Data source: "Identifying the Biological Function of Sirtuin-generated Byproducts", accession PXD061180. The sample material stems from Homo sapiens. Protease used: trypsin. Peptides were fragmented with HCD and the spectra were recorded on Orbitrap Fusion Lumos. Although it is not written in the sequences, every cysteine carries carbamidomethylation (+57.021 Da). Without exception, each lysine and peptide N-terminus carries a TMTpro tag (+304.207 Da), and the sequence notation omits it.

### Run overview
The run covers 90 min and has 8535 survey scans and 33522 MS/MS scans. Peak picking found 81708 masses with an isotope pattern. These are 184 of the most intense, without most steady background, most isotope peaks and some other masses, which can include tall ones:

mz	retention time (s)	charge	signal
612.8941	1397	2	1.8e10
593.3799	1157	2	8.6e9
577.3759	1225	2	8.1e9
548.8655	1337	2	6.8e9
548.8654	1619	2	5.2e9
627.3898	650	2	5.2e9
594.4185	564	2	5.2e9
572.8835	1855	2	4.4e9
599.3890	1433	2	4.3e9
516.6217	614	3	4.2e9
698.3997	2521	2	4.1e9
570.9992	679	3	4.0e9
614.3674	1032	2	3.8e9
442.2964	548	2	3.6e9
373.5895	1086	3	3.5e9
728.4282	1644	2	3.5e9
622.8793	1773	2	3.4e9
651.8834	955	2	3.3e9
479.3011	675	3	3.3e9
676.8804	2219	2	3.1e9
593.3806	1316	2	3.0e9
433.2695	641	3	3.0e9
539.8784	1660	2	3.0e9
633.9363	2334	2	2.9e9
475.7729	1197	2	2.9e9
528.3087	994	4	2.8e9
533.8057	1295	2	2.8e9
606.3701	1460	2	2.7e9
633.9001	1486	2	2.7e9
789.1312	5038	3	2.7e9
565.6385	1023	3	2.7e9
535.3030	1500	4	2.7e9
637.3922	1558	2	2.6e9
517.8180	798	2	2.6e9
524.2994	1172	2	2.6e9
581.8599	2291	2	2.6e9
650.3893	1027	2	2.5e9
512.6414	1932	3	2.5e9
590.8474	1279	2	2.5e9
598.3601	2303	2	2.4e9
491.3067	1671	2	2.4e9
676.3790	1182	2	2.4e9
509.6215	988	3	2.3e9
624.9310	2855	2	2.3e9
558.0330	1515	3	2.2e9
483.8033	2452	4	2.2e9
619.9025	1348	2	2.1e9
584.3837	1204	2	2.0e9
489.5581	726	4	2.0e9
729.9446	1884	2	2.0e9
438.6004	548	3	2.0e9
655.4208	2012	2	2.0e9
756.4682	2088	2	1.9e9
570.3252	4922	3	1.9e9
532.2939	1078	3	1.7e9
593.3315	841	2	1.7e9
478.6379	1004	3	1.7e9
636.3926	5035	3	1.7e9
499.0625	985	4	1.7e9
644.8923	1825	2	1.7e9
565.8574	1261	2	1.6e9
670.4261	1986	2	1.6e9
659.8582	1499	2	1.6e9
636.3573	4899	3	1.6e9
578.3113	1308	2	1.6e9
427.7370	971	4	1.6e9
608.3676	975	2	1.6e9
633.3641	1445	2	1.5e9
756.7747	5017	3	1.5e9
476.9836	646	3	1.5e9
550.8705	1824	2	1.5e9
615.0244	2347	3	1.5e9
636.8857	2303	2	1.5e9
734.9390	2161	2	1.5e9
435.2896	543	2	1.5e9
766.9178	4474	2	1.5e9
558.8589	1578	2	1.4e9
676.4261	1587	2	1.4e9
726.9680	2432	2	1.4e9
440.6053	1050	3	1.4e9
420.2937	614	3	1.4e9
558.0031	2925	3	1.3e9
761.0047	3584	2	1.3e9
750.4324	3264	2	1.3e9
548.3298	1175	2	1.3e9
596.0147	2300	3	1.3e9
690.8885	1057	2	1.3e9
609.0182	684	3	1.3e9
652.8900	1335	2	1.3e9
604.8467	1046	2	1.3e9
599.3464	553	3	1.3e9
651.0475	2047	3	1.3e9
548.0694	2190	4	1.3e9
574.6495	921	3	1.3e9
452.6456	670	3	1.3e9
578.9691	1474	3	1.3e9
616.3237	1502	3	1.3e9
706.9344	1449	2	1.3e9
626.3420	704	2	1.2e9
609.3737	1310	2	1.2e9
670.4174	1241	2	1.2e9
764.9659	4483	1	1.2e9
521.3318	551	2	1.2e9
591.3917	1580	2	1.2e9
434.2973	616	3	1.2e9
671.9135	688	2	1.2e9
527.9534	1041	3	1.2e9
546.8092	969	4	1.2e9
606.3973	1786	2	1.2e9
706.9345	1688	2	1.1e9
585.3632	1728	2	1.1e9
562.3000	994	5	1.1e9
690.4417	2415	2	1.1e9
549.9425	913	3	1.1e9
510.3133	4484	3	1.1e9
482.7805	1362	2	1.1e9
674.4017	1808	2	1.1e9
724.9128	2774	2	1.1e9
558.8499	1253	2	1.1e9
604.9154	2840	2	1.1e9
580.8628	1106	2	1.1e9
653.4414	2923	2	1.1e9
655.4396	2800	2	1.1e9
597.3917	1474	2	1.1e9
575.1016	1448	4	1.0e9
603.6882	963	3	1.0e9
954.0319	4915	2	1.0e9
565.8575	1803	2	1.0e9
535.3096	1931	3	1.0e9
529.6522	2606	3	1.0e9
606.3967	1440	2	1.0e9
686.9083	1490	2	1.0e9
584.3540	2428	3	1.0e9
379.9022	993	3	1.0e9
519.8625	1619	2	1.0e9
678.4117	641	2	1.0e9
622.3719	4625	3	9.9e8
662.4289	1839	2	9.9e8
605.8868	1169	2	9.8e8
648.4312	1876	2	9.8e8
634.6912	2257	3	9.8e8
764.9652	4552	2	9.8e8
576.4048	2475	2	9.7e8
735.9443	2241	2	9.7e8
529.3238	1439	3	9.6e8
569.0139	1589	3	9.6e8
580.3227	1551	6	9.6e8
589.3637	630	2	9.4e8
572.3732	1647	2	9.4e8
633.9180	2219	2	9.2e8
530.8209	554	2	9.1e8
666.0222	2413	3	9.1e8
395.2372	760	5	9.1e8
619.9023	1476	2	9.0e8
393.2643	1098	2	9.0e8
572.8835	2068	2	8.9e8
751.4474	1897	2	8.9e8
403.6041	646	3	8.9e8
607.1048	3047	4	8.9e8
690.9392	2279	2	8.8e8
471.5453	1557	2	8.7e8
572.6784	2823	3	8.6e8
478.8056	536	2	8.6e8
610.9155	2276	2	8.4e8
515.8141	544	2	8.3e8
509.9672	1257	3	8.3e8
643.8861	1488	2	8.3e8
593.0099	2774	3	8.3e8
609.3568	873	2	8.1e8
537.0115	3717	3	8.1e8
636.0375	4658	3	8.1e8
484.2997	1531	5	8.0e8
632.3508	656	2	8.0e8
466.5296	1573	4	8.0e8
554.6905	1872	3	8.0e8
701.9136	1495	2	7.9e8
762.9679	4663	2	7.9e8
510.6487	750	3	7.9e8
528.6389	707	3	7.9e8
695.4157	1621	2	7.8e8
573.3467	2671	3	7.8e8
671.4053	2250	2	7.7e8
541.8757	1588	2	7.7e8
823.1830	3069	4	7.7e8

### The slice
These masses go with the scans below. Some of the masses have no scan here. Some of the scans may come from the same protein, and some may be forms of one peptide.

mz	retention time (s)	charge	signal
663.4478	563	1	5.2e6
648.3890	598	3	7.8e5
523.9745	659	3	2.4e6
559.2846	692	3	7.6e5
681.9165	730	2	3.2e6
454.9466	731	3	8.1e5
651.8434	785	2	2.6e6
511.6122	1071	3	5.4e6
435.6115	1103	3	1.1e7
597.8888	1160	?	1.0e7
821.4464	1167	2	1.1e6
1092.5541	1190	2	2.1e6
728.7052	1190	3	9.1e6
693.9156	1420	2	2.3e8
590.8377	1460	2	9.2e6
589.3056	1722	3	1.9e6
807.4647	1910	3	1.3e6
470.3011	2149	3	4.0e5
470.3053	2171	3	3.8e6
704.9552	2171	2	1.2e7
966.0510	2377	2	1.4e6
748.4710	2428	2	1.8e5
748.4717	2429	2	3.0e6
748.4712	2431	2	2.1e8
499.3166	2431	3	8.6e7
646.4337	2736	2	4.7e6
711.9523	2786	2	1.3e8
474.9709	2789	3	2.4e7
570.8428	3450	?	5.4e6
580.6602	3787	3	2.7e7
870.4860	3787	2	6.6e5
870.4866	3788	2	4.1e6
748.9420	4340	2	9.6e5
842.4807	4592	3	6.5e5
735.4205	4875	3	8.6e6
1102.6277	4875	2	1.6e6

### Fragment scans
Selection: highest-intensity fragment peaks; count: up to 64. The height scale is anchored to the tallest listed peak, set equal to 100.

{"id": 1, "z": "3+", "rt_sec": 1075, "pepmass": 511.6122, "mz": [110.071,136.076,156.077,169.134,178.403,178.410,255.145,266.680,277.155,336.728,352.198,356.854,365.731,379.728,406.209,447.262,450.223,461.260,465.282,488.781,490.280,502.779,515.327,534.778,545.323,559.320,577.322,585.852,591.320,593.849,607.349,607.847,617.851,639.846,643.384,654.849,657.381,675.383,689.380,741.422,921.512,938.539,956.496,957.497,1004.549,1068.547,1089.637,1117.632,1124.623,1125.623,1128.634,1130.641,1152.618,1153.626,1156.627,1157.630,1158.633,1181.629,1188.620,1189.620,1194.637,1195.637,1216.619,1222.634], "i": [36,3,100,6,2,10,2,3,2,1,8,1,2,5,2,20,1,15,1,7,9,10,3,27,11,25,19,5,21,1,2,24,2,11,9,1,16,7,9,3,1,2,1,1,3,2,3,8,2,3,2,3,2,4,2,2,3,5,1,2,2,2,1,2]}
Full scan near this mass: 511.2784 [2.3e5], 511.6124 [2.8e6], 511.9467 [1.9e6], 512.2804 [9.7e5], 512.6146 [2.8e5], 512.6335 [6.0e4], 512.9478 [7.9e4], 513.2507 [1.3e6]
Putative peptide: ARPEYM[+15.9949]LPVH 99%
Ion assignments: 156.077 -> y(1)+ | 255.145 -> y(2)+ | 352.198 -> y(3)+ | 465.282 -> y(4)+ | 266.680 -> b(2)++ | 379.728 -> b(4)++ | 921.512 -> b(5)+ | 461.260 -> b(5)++ | 1068.547 -> b(6)+ | 534.778 -> b(6)++ | 1181.629 -> b(7)+ | 591.320 -> b(7)++ | 639.846 -> b(8)++ | 689.380 -> b(9)++ | 515.327 -> b(2)-NH3+ | 741.422 -> b(4)-NH3+ | 1004.549 -> b(6)-CH4SO+ | 1117.632 -> b(7)-CH4SO+ | 490.280 -> parent-CH4SO+++ | 110.071 -> Imm-H | 136.076 -> Imm-Y

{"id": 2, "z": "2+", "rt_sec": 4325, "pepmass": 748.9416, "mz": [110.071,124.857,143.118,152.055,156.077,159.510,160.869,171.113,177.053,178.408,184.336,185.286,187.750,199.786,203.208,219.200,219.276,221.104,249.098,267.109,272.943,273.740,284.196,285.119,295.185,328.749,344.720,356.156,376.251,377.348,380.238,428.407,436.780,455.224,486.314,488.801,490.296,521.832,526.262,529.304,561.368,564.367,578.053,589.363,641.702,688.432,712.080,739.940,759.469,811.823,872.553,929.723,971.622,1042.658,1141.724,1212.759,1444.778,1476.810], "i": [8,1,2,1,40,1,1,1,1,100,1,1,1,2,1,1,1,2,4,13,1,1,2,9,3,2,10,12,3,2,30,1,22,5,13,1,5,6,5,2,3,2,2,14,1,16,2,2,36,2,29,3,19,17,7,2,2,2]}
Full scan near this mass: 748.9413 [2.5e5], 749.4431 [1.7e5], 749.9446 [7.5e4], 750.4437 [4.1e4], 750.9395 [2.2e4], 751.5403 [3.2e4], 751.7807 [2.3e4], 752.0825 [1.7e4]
Putative peptide: ANVVALVAVAEH 99%
Ion assignments: 156.077 -> y(1)+ | 285.119 -> y(2)+ | 356.156 -> y(3)+ | 455.224 -> y(4)+ | 526.262 -> y(5)+ | 376.251 -> b(1)+ | 490.296 -> b(2)+ | 589.363 -> b(3)+ | 688.432 -> b(4)+ | 759.469 -> b(5)+ | 872.553 -> b(6)+ | 971.622 -> b(7)+ | 1042.658 -> b(8)+ | 1141.724 -> b(9)+ | 1212.759 -> b(10)+ | 267.109 -> y(2)-H2O+ | 561.368 -> a(3)+ | 739.940 -> parent-H2O++ | 143.118 -> int VA-CO | 171.113 -> int VA | 284.196 -> int VAL | 110.071 -> Imm-H

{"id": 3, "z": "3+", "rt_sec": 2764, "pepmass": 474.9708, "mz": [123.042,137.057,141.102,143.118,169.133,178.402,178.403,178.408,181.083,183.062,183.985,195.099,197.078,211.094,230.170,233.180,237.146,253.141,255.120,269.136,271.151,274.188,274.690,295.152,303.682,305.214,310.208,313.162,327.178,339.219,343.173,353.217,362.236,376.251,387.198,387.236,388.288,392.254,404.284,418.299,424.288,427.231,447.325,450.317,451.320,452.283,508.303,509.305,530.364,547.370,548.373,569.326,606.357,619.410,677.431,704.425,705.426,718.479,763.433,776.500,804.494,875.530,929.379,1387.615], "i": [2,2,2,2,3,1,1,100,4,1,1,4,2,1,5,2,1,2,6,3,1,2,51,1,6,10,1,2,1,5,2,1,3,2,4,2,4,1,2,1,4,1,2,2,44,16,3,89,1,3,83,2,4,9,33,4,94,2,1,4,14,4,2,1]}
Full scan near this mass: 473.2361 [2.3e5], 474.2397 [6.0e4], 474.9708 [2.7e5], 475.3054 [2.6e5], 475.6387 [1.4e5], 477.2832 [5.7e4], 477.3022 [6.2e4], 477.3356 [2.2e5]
Putative peptide: FGPVVAPK 99%
Ion assignments: 451.320 -> y(1)+ | 548.373 -> y(2)+ | 274.690 -> y(2)++ | 619.410 -> y(3)+ | 310.208 -> y(3)++ | 718.479 -> y(4)+ | 452.283 -> b(1)+ | 509.305 -> b(2)+ | 606.357 -> b(3)+ | 705.426 -> b(4)+ | 804.494 -> b(5)+ | 875.530 -> b(6)+ | 530.364 -> y(2)-H2O+ | 424.288 -> a(1)+ | 677.431 -> a(4)+ | 776.500 -> a(5)+ | 353.217 -> int GPVV | 305.214 -> whole tag

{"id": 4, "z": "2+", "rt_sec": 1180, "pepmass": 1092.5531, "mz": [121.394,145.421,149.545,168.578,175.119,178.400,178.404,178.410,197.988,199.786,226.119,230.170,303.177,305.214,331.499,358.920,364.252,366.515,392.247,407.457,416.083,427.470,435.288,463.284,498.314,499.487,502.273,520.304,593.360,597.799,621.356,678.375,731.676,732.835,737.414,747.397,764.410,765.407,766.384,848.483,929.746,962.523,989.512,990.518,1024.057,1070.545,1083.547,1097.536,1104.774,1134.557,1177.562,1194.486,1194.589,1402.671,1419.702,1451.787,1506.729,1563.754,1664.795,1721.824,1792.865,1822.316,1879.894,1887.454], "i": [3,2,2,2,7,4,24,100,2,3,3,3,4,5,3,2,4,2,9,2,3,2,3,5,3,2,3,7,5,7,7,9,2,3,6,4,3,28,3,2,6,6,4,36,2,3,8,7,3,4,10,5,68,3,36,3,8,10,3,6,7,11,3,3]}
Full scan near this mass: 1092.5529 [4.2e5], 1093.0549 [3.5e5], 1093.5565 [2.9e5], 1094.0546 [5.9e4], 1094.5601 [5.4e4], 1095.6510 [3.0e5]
Putative peptide: SAGTGSPQPPSFTYAQQR 99%
Ion assignments: 175.119 -> y(1)+ | 303.177 -> y(2)+ | 502.273 -> y(4)+ | 766.384 -> y(6)+ | 1097.536 -> y(9)+ | 1194.589 -> y(10)+ | 597.799 -> y(10)++ | 1419.702 -> y(12)+ | 1506.729 -> y(13)+ | 1563.754 -> y(14)+ | 1664.795 -> y(15)+ | 1721.824 -> y(16)+ | 1792.865 -> y(17)+ | 392.247 -> b(1)+ | 463.284 -> b(2)+ | 520.304 -> b(3)+ | 621.356 -> b(4)+ | 678.375 -> b(5)+ | 765.407 -> b(6)+ | 990.518 -> b(8)+ | 1177.562 -> y(10)-NH3+ | 1402.671 -> y(12)-NH3+ | 747.397 -> b(6)-H2O+ | 1070.545 -> b(9)-NH3+ | 364.252 -> a(1)+ | 435.288 -> a(2)+ | 593.360 -> a(4)+ | 737.414 -> a(6)+ | 962.523 -> a(8)+ | 1083.547 -> parent-H2O++ | 226.119 -> int PQ | 305.214 -> whole tag

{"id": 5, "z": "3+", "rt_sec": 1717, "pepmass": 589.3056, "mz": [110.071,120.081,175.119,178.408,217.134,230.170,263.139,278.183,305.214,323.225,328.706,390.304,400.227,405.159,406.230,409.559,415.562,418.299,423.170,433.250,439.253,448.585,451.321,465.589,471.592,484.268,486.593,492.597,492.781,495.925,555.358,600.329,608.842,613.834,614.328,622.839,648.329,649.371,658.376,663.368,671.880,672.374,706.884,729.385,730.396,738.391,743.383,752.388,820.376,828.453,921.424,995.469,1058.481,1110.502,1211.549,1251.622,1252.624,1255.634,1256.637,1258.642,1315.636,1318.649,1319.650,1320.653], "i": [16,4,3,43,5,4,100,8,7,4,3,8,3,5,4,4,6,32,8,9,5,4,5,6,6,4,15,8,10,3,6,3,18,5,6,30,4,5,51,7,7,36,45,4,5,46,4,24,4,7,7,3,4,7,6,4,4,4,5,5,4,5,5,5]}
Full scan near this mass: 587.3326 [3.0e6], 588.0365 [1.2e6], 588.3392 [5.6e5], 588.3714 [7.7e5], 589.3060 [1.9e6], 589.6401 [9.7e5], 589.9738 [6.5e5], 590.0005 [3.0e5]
Putative peptide: IHTGDRPYVCPF 99%
Ion assignments: 263.139 -> y(2)+ | 423.170 -> y(3)+ | 1110.502 -> y(9)+ | 1211.549 -> y(10)+ | 418.299 -> b(1)+ | 555.358 -> b(2)+ | 278.183 -> b(2)++ | 328.706 -> b(3)++ | 828.453 -> b(5)+ | 492.781 -> b(6)++ | 622.839 -> b(8)++ | 672.374 -> b(9)++ | 752.388 -> b(10)++ | 405.159 -> y(3)-H2O+ | 921.424 -> y(7)-NH3+ | 484.268 -> b(6)-NH3++ | 613.834 -> b(8)-H2O++ | 614.328 -> b(8)-NH3++ | 663.368 -> b(9)-H2O++ | 743.383 -> b(10)-H2O++ | 390.304 -> a(1)+ | 110.071 -> Imm-H | 120.081 -> Imm-F | 305.214 -> whole tag

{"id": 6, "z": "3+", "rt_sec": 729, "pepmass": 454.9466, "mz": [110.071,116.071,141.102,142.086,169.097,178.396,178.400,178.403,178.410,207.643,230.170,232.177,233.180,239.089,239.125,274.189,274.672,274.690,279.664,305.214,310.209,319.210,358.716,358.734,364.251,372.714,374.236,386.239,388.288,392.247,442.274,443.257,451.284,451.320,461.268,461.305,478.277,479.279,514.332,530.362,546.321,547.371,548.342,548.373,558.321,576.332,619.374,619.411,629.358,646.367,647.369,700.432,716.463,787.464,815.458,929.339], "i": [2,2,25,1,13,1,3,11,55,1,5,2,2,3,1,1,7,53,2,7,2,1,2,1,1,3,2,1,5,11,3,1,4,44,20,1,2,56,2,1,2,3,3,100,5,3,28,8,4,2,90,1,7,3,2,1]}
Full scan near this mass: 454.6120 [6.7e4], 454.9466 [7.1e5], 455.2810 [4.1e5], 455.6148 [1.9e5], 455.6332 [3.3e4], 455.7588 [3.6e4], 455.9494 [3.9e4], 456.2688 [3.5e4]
Putative peptide: SSPAPAPK 99%
Ion assignments: 451.320 -> y(1)+ | 548.373 -> y(2)+ | 274.690 -> y(2)++ | 619.411 -> y(3)+ | 310.209 -> y(3)++ | 716.463 -> y(4)+ | 358.734 -> y(4)++ | 392.247 -> b(1)+ | 479.279 -> b(2)+ | 576.332 -> b(3)+ | 647.369 -> b(4)+ | 815.458 -> b(6)+ | 530.362 -> y(2)-H2O+ | 461.268 -> b(2)-H2O+ | 558.321 -> b(3)-H2O+ | 629.358 -> b(4)-H2O+ | 364.251 -> a(1)+ | 451.284 -> a(2)+ | 548.342 -> a(3)+ | 619.374 -> a(4)+ | 787.464 -> a(6)+ | 141.102 -> int PA-CO | 169.097 -> int PA | 305.214 -> whole tag

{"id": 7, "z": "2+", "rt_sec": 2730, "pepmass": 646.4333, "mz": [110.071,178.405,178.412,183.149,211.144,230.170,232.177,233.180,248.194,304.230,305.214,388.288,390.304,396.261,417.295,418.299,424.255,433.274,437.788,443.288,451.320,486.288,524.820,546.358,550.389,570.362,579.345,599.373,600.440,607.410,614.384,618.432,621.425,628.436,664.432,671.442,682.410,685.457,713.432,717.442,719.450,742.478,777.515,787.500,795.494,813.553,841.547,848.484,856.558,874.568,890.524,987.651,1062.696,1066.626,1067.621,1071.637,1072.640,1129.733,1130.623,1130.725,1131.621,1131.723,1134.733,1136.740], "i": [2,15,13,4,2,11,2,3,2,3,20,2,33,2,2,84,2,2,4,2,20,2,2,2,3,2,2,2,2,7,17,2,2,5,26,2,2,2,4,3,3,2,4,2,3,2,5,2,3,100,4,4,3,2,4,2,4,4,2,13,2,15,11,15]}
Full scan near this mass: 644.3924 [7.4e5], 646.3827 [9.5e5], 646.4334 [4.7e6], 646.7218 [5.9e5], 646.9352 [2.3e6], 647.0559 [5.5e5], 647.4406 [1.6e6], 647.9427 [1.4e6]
Putative peptide: IPIGGVK 99%
Ion assignments: 451.320 -> y(1)+ | 550.389 -> y(2)+ | 607.410 -> y(3)+ | 664.432 -> y(4)+ | 777.515 -> y(5)+ | 874.568 -> y(6)+ | 437.788 -> y(6)++ | 418.299 -> b(1)+ | 628.436 -> b(3)+ | 685.457 -> b(4)+ | 742.478 -> b(5)+ | 841.547 -> b(6)+ | 390.304 -> a(1)+ | 600.440 -> a(3)+ | 813.553 -> a(6)+ | 183.149 -> int PI-CO | 211.144 -> int PI | 424.255 -> int PIGGV | 305.214 -> whole tag

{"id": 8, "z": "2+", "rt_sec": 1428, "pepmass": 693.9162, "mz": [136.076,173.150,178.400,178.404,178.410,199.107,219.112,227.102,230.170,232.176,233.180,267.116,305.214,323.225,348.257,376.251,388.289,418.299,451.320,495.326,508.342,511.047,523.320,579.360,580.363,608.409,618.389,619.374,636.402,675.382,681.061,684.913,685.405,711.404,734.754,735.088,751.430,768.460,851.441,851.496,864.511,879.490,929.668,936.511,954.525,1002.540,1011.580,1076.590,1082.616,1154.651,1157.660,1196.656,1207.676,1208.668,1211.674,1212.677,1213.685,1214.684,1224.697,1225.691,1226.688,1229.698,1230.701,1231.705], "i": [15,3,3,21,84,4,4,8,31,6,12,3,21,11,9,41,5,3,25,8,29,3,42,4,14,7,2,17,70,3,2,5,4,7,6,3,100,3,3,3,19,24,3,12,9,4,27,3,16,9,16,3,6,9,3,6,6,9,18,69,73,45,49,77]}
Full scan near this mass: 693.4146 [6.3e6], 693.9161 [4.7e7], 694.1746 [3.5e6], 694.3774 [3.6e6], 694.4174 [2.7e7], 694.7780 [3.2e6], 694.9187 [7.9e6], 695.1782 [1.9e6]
Putative peptide: AFIDQGK 99%
Ion assignments: 451.320 -> y(1)+ | 508.342 -> y(2)+ | 864.511 -> y(5)+ | 1011.580 -> y(6)+ | 376.251 -> b(1)+ | 523.320 -> b(2)+ | 636.402 -> b(3)+ | 751.430 -> b(4)+ | 879.490 -> b(5)+ | 936.511 -> b(6)+ | 619.374 -> y(3)-NH3+ | 618.389 -> b(3)-H2O+ | 348.257 -> a(1)+ | 495.326 -> a(2)+ | 608.409 -> a(3)+ | 851.496 -> a(5)+ | 684.913 -> parent-H2O++ | 685.405 -> parent-NH3++ | 305.214 -> whole tag

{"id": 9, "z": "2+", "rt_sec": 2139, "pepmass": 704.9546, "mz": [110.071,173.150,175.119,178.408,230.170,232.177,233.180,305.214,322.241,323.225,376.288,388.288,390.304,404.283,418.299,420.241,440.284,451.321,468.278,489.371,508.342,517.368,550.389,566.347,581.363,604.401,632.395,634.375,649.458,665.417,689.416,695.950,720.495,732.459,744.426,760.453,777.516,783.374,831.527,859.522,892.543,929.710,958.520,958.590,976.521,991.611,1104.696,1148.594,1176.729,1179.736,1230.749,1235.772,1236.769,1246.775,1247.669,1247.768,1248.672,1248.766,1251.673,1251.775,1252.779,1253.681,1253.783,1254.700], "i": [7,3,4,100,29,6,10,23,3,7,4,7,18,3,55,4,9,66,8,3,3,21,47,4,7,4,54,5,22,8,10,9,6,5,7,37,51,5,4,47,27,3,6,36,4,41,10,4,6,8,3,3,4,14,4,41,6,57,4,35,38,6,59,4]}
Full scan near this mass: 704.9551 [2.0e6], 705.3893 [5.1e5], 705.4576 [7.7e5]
Putative peptide: VLDGAVVK 99%
Ion assignments: 451.321 -> y(1)+ | 550.389 -> y(2)+ | 649.458 -> y(3)+ | 720.495 -> y(4)+ | 777.516 -> y(5)+ | 892.543 -> y(6)+ | 404.283 -> b(1)+ | 517.368 -> b(2)+ | 632.395 -> b(3)+ | 689.416 -> b(4)+ | 760.453 -> b(5)+ | 859.522 -> b(6)+ | 958.590 -> b(7)+ | 376.288 -> a(1)+ | 489.371 -> a(2)+ | 604.401 -> a(3)+ | 732.459 -> a(5)+ | 831.527 -> a(6)+ | 695.950 -> parent-H2O++ | 305.214 -> whole tag

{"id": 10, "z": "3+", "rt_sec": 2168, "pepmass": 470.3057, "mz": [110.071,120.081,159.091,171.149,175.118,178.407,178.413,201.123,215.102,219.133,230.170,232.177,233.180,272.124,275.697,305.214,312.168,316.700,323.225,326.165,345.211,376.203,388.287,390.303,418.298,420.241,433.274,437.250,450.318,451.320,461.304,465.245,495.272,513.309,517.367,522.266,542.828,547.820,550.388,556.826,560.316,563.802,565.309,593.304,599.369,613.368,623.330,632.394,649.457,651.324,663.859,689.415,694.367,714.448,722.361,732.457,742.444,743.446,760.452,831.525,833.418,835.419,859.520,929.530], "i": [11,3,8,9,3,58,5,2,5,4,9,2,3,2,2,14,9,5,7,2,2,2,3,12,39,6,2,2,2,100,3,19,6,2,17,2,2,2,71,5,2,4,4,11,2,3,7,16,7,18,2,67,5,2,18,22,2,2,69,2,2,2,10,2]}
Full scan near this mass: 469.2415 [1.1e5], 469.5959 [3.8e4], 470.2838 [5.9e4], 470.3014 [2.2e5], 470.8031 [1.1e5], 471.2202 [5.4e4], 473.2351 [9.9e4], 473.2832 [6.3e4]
Same neutral mass as scan 9, in a different charge state and at about the same time. The peaks in common include scan 9's b(2)+, b(3)+, b(4)+, b(5)+, b(6)+, y(1)+, y(2)+ and y(3)+.
Putative peptide: VLDGAVVK 95% or LVDGAVVK 5%
These differ by one swap of neighbours.
Ion assignments for the first candidate: 451.320 -> y(1)+ | 550.388 -> y(2)+ | 275.697 -> y(2)++ | 649.457 -> y(3)+ | 517.367 -> b(2)+ | 632.394 -> b(3)+ | 689.415 -> b(4)+ | 760.452 -> b(5)+ | 859.520 -> b(6)+ | 742.444 -> b(5)-H2O+ | 732.457 -> a(5)+ | 831.525 -> a(6)+ | 305.214 -> whole tag

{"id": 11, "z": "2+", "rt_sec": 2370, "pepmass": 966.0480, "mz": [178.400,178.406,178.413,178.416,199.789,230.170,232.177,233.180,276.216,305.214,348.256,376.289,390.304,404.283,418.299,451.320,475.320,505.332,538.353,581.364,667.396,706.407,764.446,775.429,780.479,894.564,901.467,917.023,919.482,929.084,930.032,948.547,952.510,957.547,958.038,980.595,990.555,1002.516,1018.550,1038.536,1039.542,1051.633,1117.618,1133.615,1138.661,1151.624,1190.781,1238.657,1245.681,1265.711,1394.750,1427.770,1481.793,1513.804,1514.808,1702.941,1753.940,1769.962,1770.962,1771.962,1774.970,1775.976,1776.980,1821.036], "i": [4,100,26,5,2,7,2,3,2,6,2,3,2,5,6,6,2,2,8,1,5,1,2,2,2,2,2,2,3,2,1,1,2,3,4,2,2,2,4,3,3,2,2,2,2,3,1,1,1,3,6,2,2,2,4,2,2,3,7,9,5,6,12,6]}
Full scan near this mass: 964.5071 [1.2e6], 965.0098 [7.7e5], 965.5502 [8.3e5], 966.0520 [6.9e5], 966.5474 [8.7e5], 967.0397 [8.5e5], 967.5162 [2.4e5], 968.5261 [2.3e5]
Putative peptide: ISSNSSASILESK 99%
Ion assignments: 451.320 -> y(1)+ | 538.353 -> y(2)+ | 667.396 -> y(3)+ | 780.479 -> y(4)+ | 980.595 -> y(6)+ | 1051.633 -> y(7)+ | 1138.661 -> y(8)+ | 1513.804 -> y(12)+ | 418.299 -> b(1)+ | 505.332 -> b(2)+ | 706.407 -> b(4)+ | 1038.536 -> b(8)+ | 1151.624 -> b(9)+ | 775.429 -> b(5)-H2O+ | 1133.615 -> b(9)-H2O+ | 390.304 -> a(1)+ | 957.547 -> parent-NH3++ | 305.214 -> whole tag | 1039.542 -> b(8)+ isotope

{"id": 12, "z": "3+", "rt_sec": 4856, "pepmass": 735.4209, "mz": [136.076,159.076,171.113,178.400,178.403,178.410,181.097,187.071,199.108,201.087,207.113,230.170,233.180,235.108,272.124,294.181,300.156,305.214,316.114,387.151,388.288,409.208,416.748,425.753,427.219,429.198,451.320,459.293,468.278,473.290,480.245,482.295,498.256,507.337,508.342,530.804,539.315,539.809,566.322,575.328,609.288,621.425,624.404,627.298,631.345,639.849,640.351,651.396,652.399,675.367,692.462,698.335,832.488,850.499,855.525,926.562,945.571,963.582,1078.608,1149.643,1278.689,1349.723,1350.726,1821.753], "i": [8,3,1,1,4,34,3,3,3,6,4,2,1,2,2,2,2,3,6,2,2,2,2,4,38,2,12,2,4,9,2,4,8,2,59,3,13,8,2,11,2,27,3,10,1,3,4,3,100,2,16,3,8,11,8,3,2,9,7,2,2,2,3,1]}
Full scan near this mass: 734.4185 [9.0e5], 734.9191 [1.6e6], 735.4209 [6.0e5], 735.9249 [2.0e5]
Putative peptide: YAIPTIDAEAYAIGK 99%
Ion assignments: 451.320 -> y(1)+ | 508.342 -> y(2)+ | 621.425 -> y(3)+ | 692.462 -> y(4)+ | 855.525 -> y(5)+ | 926.562 -> y(6)+ | 468.278 -> b(1)+ | 539.315 -> b(2)+ | 652.399 -> b(3)+ | 850.499 -> b(5)+ | 963.582 -> b(6)+ | 1078.608 -> b(7)+ | 1149.643 -> b(8)+ | 1278.689 -> b(9)+ | 1349.723 -> b(10)+ | 832.488 -> b(5)-H2O+ | 945.571 -> b(6)-H2O+ | 624.404 -> a(3)+ | 159.076 -> int DA-CO | 171.113 -> int IG | 181.097 -> int PT-H2O | 187.071 -> int DA | 199.108 -> int PT | 201.087 -> int AE | 207.113 -> int AY-CO | 235.108 -> int AY | 272.124 -> int AEA | 300.156 -> int IDA | 316.114 -> int DAE | 387.151 -> int DAEA | 427.219 -> int PTID | 429.198 -> int IDAE | 498.256 -> int PTIDA | 627.298 -> int PTIDAE | 136.076 -> Imm-Y | 305.214 -> whole tag | 1350.726 -> b(10)+ isotope

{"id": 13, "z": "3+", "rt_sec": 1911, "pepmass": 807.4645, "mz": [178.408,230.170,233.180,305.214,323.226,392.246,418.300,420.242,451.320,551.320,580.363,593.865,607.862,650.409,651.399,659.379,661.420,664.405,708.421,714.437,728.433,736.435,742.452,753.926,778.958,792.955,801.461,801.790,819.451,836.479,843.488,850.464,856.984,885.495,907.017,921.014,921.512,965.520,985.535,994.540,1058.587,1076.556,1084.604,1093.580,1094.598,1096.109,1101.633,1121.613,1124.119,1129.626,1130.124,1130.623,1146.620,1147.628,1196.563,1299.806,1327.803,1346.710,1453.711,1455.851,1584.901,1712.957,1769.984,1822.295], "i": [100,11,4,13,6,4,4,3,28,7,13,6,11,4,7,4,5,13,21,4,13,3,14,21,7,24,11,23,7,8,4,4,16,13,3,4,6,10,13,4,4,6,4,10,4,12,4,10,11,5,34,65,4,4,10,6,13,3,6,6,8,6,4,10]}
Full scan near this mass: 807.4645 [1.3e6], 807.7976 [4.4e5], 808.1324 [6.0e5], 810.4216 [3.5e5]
Putative peptide: SAGRPTINLLQEQGAEK 99%
Ion assignments: 451.320 -> y(1)+ | 580.363 -> y(2)+ | 651.399 -> y(3)+ | 708.421 -> y(4)+ | 836.479 -> y(5)+ | 965.520 -> y(6)+ | 1093.580 -> y(7)+ | 392.246 -> b(1)+ | 1101.633 -> b(8)+ | 551.320 -> b(8)++ | 607.862 -> b(9)++ | 1327.803 -> b(10)+ | 664.405 -> b(10)++ | 1455.851 -> b(11)+ | 728.433 -> b(11)++ | 1584.901 -> b(12)+ | 792.955 -> b(12)++ | 1712.957 -> b(13)+ | 856.984 -> b(13)++ | 1769.984 -> b(14)+ | 885.495 -> b(14)++ | 921.014 -> b(15)++ | 985.535 -> b(16)++ | 819.451 -> y(5)-NH3+ | 1076.556 -> y(7)-NH3+ | 659.379 -> b(4)-NH3+ | 1084.604 -> b(8)-NH3+ | 1299.806 -> a(10)+ | 801.461 -> parent-H2O+++ | 801.790 -> parent-NH3+++ | 305.214 -> whole tag | 921.512 -> b(15)++ isotope

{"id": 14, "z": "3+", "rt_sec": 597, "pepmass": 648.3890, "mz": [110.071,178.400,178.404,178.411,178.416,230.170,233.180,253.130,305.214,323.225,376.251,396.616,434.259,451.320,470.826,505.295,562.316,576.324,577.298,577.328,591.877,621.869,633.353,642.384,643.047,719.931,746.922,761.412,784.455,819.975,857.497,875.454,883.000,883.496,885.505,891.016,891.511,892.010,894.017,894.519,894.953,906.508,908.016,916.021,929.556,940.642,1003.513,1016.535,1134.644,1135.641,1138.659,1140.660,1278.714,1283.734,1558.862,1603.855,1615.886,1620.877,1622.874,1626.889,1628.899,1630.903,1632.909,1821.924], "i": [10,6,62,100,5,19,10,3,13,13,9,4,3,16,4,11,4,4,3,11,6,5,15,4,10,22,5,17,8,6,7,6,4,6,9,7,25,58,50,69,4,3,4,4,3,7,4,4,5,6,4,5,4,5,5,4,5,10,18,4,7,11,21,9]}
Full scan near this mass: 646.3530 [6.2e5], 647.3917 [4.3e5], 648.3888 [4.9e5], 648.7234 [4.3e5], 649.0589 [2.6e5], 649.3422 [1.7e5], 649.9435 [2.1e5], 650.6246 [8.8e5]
Putative peptide: AEGAQNQGKK 99%
Ion assignments: 451.320 -> y(1)+ | 940.642 -> y(3)+ | 470.826 -> y(3)++ | 591.877 -> y(5)++ | 719.931 -> y(8)++ | 784.455 -> y(9)++ | 376.251 -> b(1)+ | 505.295 -> b(2)+ | 562.316 -> b(3)+ | 633.353 -> b(4)+ | 761.412 -> b(5)+ | 875.454 -> b(6)+ | 1003.513 -> b(7)+ | 746.922 -> b(9)++ | 642.384 -> parent-H2O+++ | 305.214 -> whole tag

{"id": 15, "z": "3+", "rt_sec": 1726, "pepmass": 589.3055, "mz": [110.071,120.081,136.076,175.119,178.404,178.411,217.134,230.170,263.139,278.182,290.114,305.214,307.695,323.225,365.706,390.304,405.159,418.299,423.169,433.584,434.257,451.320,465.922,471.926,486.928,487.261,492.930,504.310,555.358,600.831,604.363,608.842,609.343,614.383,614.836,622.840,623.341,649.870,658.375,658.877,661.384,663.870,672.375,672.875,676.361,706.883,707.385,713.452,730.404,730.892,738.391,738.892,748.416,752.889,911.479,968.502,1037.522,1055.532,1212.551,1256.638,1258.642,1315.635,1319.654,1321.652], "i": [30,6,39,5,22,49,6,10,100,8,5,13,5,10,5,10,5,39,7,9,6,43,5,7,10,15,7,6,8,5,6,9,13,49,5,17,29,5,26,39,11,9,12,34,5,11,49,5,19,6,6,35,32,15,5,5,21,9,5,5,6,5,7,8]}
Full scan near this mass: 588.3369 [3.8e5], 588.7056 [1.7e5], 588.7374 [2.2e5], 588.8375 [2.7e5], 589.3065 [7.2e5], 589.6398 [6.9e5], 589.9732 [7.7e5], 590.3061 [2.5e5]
Same precursor as scan 5 and at about the same time. The peaks in common include scan 5's b(1)+, b(2)+, b(2)++, b(8)++, b(9)++, y(2)+ and y(3)+.
Putative peptide: IHTGDRPYVCPF 60%
Ion assignments: 263.139 -> y(2)+ | 423.169 -> y(3)+ | 418.299 -> b(1)+ | 555.358 -> b(2)+ | 278.182 -> b(2)++ | 622.840 -> b(8)++ | 672.375 -> b(9)++ | 405.159 -> y(3)-H2O+ | 390.304 -> a(1)+ | 110.071 -> Imm-H | 120.081 -> Imm-F | 136.076 -> Imm-Y | 305.214 -> whole tag

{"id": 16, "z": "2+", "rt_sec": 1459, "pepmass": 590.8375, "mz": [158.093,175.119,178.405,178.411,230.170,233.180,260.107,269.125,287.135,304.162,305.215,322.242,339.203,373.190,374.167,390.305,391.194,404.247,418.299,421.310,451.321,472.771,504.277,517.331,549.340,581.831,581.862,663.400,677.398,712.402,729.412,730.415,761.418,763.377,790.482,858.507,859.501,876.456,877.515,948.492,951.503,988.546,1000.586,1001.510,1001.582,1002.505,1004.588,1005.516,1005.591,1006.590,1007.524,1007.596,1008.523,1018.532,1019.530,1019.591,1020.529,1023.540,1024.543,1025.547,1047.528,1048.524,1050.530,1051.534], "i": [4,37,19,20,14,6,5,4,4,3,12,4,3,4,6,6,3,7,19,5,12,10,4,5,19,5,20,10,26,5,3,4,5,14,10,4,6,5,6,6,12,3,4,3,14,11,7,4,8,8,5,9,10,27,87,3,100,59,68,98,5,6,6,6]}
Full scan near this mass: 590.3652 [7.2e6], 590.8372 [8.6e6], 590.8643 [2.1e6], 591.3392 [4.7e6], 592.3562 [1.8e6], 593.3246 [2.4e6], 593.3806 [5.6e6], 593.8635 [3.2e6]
Putative peptide: IMQLSER 90%
Ion assignments: 175.119 -> y(1)+ | 304.162 -> y(2)+ | 391.194 -> y(3)+ | 504.277 -> y(4)+ | 763.377 -> y(6)+ | 418.299 -> b(1)+ | 549.340 -> b(2)+ | 677.398 -> b(3)+ | 790.482 -> b(4)+ | 877.515 -> b(5)+ | 158.093 -> y(1)-NH3+ | 287.135 -> y(2)-NH3+ | 374.167 -> y(3)-NH3+ | 373.190 -> y(6)-H2O++ | 859.501 -> b(5)-H2O+ | 988.546 -> b(6)-H2O+ | 390.305 -> a(1)+ | 581.831 -> parent-H2O++ | 305.215 -> whole tag

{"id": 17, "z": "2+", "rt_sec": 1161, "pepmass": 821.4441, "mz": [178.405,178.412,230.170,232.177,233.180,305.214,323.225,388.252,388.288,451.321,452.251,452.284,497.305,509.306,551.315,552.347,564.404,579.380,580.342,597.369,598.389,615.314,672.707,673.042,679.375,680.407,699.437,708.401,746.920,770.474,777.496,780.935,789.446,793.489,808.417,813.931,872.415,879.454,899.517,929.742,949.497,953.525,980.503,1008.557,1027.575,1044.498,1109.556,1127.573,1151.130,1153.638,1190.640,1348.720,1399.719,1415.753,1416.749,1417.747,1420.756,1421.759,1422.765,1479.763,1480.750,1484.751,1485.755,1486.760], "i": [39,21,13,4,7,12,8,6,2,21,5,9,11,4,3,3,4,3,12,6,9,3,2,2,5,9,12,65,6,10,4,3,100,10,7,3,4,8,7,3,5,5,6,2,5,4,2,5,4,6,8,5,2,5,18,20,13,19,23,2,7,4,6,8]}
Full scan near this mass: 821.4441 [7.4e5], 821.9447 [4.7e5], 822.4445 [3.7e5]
Putative peptide: M[+15.9949]YQEATFK 90%
Ion assignments: 451.321 -> y(1)+ | 598.389 -> y(2)+ | 699.437 -> y(3)+ | 770.474 -> y(4)+ | 899.517 -> y(5)+ | 1027.575 -> y(6)+ | 1190.640 -> y(7)+ | 452.251 -> b(1)+ | 615.314 -> b(2)+ | 872.415 -> b(4)+ | 1044.498 -> b(6)+ | 551.315 -> b(2)-CH4SO+ | 679.375 -> b(3)-CH4SO+ | 808.417 -> b(4)-CH4SO+ | 879.454 -> b(5)-CH4SO+ | 980.503 -> b(6)-CH4SO+ | 1127.573 -> b(7)-CH4SO+ | 789.446 -> parent-CH4SO++ | 305.214 -> whole tag

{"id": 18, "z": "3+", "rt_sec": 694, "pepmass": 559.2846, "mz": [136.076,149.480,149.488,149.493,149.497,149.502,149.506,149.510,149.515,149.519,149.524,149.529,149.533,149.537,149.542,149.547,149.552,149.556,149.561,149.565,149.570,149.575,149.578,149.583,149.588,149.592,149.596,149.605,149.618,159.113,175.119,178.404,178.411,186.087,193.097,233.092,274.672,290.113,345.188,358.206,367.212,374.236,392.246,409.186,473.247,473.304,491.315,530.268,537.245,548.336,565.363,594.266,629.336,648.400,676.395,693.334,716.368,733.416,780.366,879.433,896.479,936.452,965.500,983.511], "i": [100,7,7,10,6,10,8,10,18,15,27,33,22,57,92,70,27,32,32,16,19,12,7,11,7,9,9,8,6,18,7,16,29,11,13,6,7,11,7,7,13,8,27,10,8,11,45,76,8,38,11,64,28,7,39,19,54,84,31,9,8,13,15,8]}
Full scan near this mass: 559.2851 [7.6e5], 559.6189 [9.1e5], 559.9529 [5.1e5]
Putative peptide: SVGQGYSVGQSM[+15.9949]R 99%
Ion assignments: 175.119 -> y(1)+ | 409.186 -> y(3)+ | 537.245 -> y(4)+ | 594.266 -> y(5)+ | 693.334 -> y(6)+ | 780.366 -> y(7)+ | 392.246 -> b(1)+ | 491.315 -> b(2)+ | 548.336 -> b(3)+ | 676.395 -> b(4)+ | 733.416 -> b(5)+ | 896.479 -> b(6)+ | 983.511 -> b(7)+ | 345.188 -> y(3)-CH4SO+ | 473.247 -> y(4)-CH4SO+ | 530.268 -> y(5)-CH4SO+ | 629.336 -> y(6)-CH4SO+ | 716.368 -> y(7)-CH4SO+ | 879.433 -> y(8)-CH4SO+ | 936.452 -> y(9)-CH4SO+ | 473.304 -> b(2)-H2O+ | 965.500 -> b(7)-H2O+ | 648.400 -> a(4)+ | 136.076 -> Imm-Y

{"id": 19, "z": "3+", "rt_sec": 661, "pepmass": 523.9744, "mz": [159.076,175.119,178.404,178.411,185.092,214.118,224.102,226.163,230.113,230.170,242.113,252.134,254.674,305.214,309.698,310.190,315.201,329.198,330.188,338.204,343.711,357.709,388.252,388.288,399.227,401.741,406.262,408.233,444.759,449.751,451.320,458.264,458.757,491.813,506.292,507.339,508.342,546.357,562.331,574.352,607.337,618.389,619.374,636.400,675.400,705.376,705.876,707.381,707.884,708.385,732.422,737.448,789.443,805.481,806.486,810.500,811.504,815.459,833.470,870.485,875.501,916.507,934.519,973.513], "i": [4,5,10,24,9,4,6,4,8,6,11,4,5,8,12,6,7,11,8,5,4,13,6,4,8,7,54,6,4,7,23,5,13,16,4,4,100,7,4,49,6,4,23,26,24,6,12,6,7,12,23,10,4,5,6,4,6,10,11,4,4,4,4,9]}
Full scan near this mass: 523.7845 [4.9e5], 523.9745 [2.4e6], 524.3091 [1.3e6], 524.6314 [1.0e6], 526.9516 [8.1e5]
Putative peptide: TPATGTTQGK 99%
Ion assignments: 451.320 -> y(1)+ | 226.163 -> y(1)++ | 508.342 -> y(2)+ | 254.674 -> y(2)++ | 636.400 -> y(3)+ | 737.448 -> y(4)+ | 406.262 -> b(1)+ | 574.352 -> b(3)+ | 675.400 -> b(4)+ | 732.422 -> b(5)+ | 833.470 -> b(6)+ | 934.519 -> b(7)+ | 618.389 -> y(3)-H2O+ | 619.374 -> y(3)-NH3+ | 310.190 -> y(3)-NH3++ | 815.459 -> b(6)-H2O+ | 916.507 -> b(7)-H2O+ | 546.357 -> a(3)+ | 159.076 -> int TG | 230.113 -> int TQ | 305.214 -> whole tag

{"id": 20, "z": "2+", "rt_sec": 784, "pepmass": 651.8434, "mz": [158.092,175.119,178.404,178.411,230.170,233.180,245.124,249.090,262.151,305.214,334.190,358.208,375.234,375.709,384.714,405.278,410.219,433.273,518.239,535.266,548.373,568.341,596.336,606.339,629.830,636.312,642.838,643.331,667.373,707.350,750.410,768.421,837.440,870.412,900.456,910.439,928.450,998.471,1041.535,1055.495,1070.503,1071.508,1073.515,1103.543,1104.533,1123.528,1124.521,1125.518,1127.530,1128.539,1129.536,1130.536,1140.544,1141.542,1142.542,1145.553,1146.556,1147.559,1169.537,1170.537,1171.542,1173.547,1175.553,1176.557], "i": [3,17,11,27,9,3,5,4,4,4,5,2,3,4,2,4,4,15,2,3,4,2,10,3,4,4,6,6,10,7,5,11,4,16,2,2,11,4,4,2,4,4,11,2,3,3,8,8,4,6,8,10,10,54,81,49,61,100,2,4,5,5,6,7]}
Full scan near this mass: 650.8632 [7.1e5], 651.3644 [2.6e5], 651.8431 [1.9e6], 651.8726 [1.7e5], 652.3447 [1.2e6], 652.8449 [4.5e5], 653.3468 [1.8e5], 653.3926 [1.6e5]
Putative peptide: QYATCLSR 99%
Ion assignments: 175.119 -> y(1)+ | 262.151 -> y(2)+ | 375.234 -> y(3)+ | 535.266 -> y(4)+ | 636.312 -> y(5)+ | 707.350 -> y(6)+ | 870.412 -> y(7)+ | 433.273 -> b(1)+ | 596.336 -> b(2)+ | 667.373 -> b(3)+ | 768.421 -> b(4)+ | 928.450 -> b(5)+ | 1041.535 -> b(6)+ | 158.092 -> y(1)-NH3+ | 245.124 -> y(2)-NH3+ | 358.208 -> y(3)-NH3+ | 518.239 -> y(4)-NH3+ | 750.410 -> b(4)-H2O+ | 910.439 -> b(5)-H2O+ | 405.278 -> a(1)+ | 568.341 -> a(2)+ | 900.456 -> a(5)+ | 642.838 -> parent-H2O++ | 643.331 -> parent-NH3++ | 305.214 -> whole tag

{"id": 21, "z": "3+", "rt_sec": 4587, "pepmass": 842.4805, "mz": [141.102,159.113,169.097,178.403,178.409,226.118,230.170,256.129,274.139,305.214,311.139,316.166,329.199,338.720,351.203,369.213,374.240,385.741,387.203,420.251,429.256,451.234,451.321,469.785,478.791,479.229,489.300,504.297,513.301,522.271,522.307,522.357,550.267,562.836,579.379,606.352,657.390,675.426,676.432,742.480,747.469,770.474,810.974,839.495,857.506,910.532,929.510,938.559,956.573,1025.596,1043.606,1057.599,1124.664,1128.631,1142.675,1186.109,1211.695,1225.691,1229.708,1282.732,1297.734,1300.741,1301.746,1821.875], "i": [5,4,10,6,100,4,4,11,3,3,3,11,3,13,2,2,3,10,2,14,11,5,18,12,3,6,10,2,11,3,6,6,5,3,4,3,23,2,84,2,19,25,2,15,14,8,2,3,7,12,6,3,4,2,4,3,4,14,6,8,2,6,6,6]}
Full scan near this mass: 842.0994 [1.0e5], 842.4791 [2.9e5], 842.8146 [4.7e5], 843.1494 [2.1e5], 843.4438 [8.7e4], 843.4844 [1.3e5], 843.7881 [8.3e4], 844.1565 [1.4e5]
Putative peptide: PSPAISVSVSAPAFYAPQK 99%
Ion assignments: 451.321 -> y(1)+ | 579.379 -> y(2)+ | 676.432 -> y(3)+ | 338.720 -> y(3)++ | 747.469 -> y(4)+ | 374.240 -> y(4)++ | 910.532 -> y(5)+ | 1057.599 -> y(6)+ | 1128.631 -> y(7)+ | 1225.691 -> y(8)+ | 489.300 -> b(2)+ | 657.390 -> b(4)+ | 770.474 -> b(5)+ | 857.506 -> b(6)+ | 956.573 -> b(7)+ | 1043.606 -> b(8)+ | 1142.675 -> b(9)+ | 1229.708 -> b(10)+ | 1300.741 -> b(11)+ | 839.495 -> b(6)-H2O+ | 938.559 -> b(7)-H2O+ | 1025.596 -> b(8)-H2O+ | 1124.664 -> b(9)-H2O+ | 1211.695 -> b(10)-H2O+ | 1282.732 -> b(11)-H2O+ | 742.480 -> a(5)+ | 141.102 -> int PA-CO | 169.097 -> int PA | 226.118 -> int PQ | 256.129 -> int SPA | 274.139 -> int SVS | 311.139 -> int FY | 316.166 -> int PAF | 369.213 -> int SPAI | 387.203 -> int APAF | 479.229 -> int PAFY | 550.267 -> int PAFYA | 305.214 -> whole tag | 1301.746 -> b(11)+ isotope

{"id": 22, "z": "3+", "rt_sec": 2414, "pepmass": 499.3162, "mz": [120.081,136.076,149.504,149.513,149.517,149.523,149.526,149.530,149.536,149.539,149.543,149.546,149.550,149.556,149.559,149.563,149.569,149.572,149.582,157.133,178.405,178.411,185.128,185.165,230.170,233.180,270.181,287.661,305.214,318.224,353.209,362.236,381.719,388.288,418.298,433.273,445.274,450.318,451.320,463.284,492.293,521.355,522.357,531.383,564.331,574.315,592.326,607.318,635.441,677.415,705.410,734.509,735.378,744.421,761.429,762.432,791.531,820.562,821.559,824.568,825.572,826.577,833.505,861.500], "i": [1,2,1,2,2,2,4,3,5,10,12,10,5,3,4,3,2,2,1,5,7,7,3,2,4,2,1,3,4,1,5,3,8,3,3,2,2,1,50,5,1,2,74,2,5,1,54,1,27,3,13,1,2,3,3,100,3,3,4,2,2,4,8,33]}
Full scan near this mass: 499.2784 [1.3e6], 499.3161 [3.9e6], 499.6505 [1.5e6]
Putative peptide: GTEIGVLAK 99%
Ion assignments: 451.320 -> y(1)+ | 522.357 -> y(2)+ | 635.441 -> y(3)+ | 318.224 -> y(3)++ | 734.509 -> y(4)+ | 791.531 -> y(5)+ | 362.236 -> b(1)+ | 463.284 -> b(2)+ | 592.326 -> b(3)+ | 705.410 -> b(4)+ | 762.432 -> b(5)+ | 861.500 -> b(6)+ | 445.274 -> b(2)-H2O+ | 574.315 -> b(3)-H2O+ | 744.421 -> b(5)-H2O+ | 564.331 -> a(3)+ | 677.415 -> a(4)+ | 833.505 -> a(6)+ | 157.133 -> int LA-CO | 185.128 -> int LA | 270.181 -> int IGV | 305.214 -> whole tag

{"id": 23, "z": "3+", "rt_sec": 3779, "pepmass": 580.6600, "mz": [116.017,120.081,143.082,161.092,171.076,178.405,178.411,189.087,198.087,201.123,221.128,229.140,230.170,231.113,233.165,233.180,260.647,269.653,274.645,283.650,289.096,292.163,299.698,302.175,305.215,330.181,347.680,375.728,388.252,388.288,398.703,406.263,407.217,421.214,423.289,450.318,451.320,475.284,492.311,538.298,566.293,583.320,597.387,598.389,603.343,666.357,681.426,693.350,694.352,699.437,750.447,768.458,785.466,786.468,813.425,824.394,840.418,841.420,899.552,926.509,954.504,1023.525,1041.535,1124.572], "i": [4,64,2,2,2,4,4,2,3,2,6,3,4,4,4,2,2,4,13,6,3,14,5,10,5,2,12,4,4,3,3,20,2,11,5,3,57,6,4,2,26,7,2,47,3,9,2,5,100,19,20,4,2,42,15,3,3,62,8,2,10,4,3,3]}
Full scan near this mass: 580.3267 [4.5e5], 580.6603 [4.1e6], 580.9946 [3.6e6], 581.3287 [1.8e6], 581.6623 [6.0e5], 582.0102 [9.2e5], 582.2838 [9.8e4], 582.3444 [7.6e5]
Putative peptide: TCQFLSTFK 99%
Ion assignments: 451.320 -> y(1)+ | 598.389 -> y(2)+ | 299.698 -> y(2)++ | 699.437 -> y(3)+ | 786.468 -> y(4)+ | 899.552 -> y(5)+ | 406.263 -> b(1)+ | 566.293 -> b(2)+ | 694.352 -> b(3)+ | 841.420 -> b(4)+ | 954.504 -> b(5)+ | 1041.535 -> b(6)+ | 681.426 -> y(3)-H2O+ | 768.458 -> y(4)-H2O+ | 824.394 -> b(4)-NH3+ | 1023.525 -> b(6)-H2O+ | 1124.572 -> b(7)-H2O+ | 538.298 -> a(2)+ | 666.357 -> a(3)+ | 813.425 -> a(4)+ | 926.509 -> a(5)+ | 161.092 -> int ST-CO | 171.076 -> int ST-H2O | 189.087 -> int ST | 201.123 -> int LS | 289.096 -> int CQ | 120.081 -> Imm-F | 305.215 -> whole tag

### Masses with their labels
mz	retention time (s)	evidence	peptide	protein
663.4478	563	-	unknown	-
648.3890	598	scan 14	AEGAQNQGKK	RRBP1
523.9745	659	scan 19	TPATGTTQGK	RRBP1
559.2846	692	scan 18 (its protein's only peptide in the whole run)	SVGQGYSVGQSM[+15.9949]R	ADNP (rests on one peptide)
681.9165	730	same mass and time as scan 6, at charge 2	SSPAPAPK	ZYX
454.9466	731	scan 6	SSPAPAPK	ZYX
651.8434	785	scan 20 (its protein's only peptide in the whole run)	QYATCLSR	GGCX (rests on one peptide)
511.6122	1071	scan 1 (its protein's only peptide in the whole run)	ARPEYM[+15.9949]LPVH	PYGB (rests on one peptide)
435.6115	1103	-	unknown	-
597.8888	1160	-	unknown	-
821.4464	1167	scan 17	M[+15.9949]YQEATFK	SERPINB9
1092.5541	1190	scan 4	SAGTGSPQPPSFTYAQQR	ZYX
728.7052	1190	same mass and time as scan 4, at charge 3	SAGTGSPQPPSFTYAQQR	ZYX
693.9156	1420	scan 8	AFIDQGK	AK3
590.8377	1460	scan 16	IMQLSER	TATDN3
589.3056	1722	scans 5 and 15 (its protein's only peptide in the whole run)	IHTGDRPYVCPF	YY1 (rests on one peptide)
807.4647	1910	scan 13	SAGRPTINLLQEQGAEK	TATDN3
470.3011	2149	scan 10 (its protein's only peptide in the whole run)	VLDGAVVK	FRK (rests on one peptide)
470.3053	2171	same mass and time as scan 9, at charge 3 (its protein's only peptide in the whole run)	VLDGAVVK	FRK (rests on one peptide)
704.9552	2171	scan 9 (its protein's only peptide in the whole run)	VLDGAVVK	FRK (rests on one peptide)
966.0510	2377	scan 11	ISSNSSASILESK	EPRS1
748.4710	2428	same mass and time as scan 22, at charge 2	GTEIGVLAK	AK3
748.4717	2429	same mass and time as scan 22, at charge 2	GTEIGVLAK	AK3
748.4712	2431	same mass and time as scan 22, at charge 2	GTEIGVLAK	AK3
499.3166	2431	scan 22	GTEIGVLAK	AK3
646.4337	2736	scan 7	IPIGGVK	RBBP6
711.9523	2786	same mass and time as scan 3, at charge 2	FGPVVAPK	ZYX
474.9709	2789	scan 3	FGPVVAPK	ZYX
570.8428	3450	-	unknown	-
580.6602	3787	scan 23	TCQFLSTFK	SERPINB9
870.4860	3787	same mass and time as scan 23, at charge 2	TCQFLSTFK	SERPINB9
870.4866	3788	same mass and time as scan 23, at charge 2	TCQFLSTFK	SERPINB9
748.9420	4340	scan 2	ANVVALVAVAEH	TATDN3
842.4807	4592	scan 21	PSPAISVSVSAPAFYAPQK	ZYX
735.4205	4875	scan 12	YAIPTIDAEAYAIGK	RBBP6
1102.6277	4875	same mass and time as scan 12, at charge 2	YAIPTIDAEAYAIGK	RBBP6

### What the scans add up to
- Scans 2, 13 and 16: 3 peptides of Deoxyribonuclease TATDN3 (TATDN3, Q17R31). These scans cover residues 34-45, 52-58 and 150-166 of its 274 residues.
- Scans 3, 4, 6 and 21: 4 peptides of Zyxin (ZYX, Q15942). These scans cover residues 6-24, 26-33, 258-265 and 303-320 of its 572 residues.
- Scans 7 and 12: 2 peptides of E3 ubiquitin-protein ligase RBBP6 (RBBP6, Q7Z6E9). These scans cover residues 75-81 and 218-232 of its 1792 residues.
- Scans 8 and 22: 2 peptides of GTP:AMP phosphotransferase AK3, mitochondrial (AK3, Q9UIJ7). These scans cover residues 49-64 of its 227 residues.
- Scans 14 and 19: 2 peptides of Ribosome-binding protein 1 (RRBP1, Q9P2E9). These scans cover residues 191-200 and 262-271 of its 1410 residues.
- Scans 17 and 23: 2 peptides of Serpin B9 (SERPINB9, P50453). These scans cover residues 97-105 and 198-205 of its 376 residues.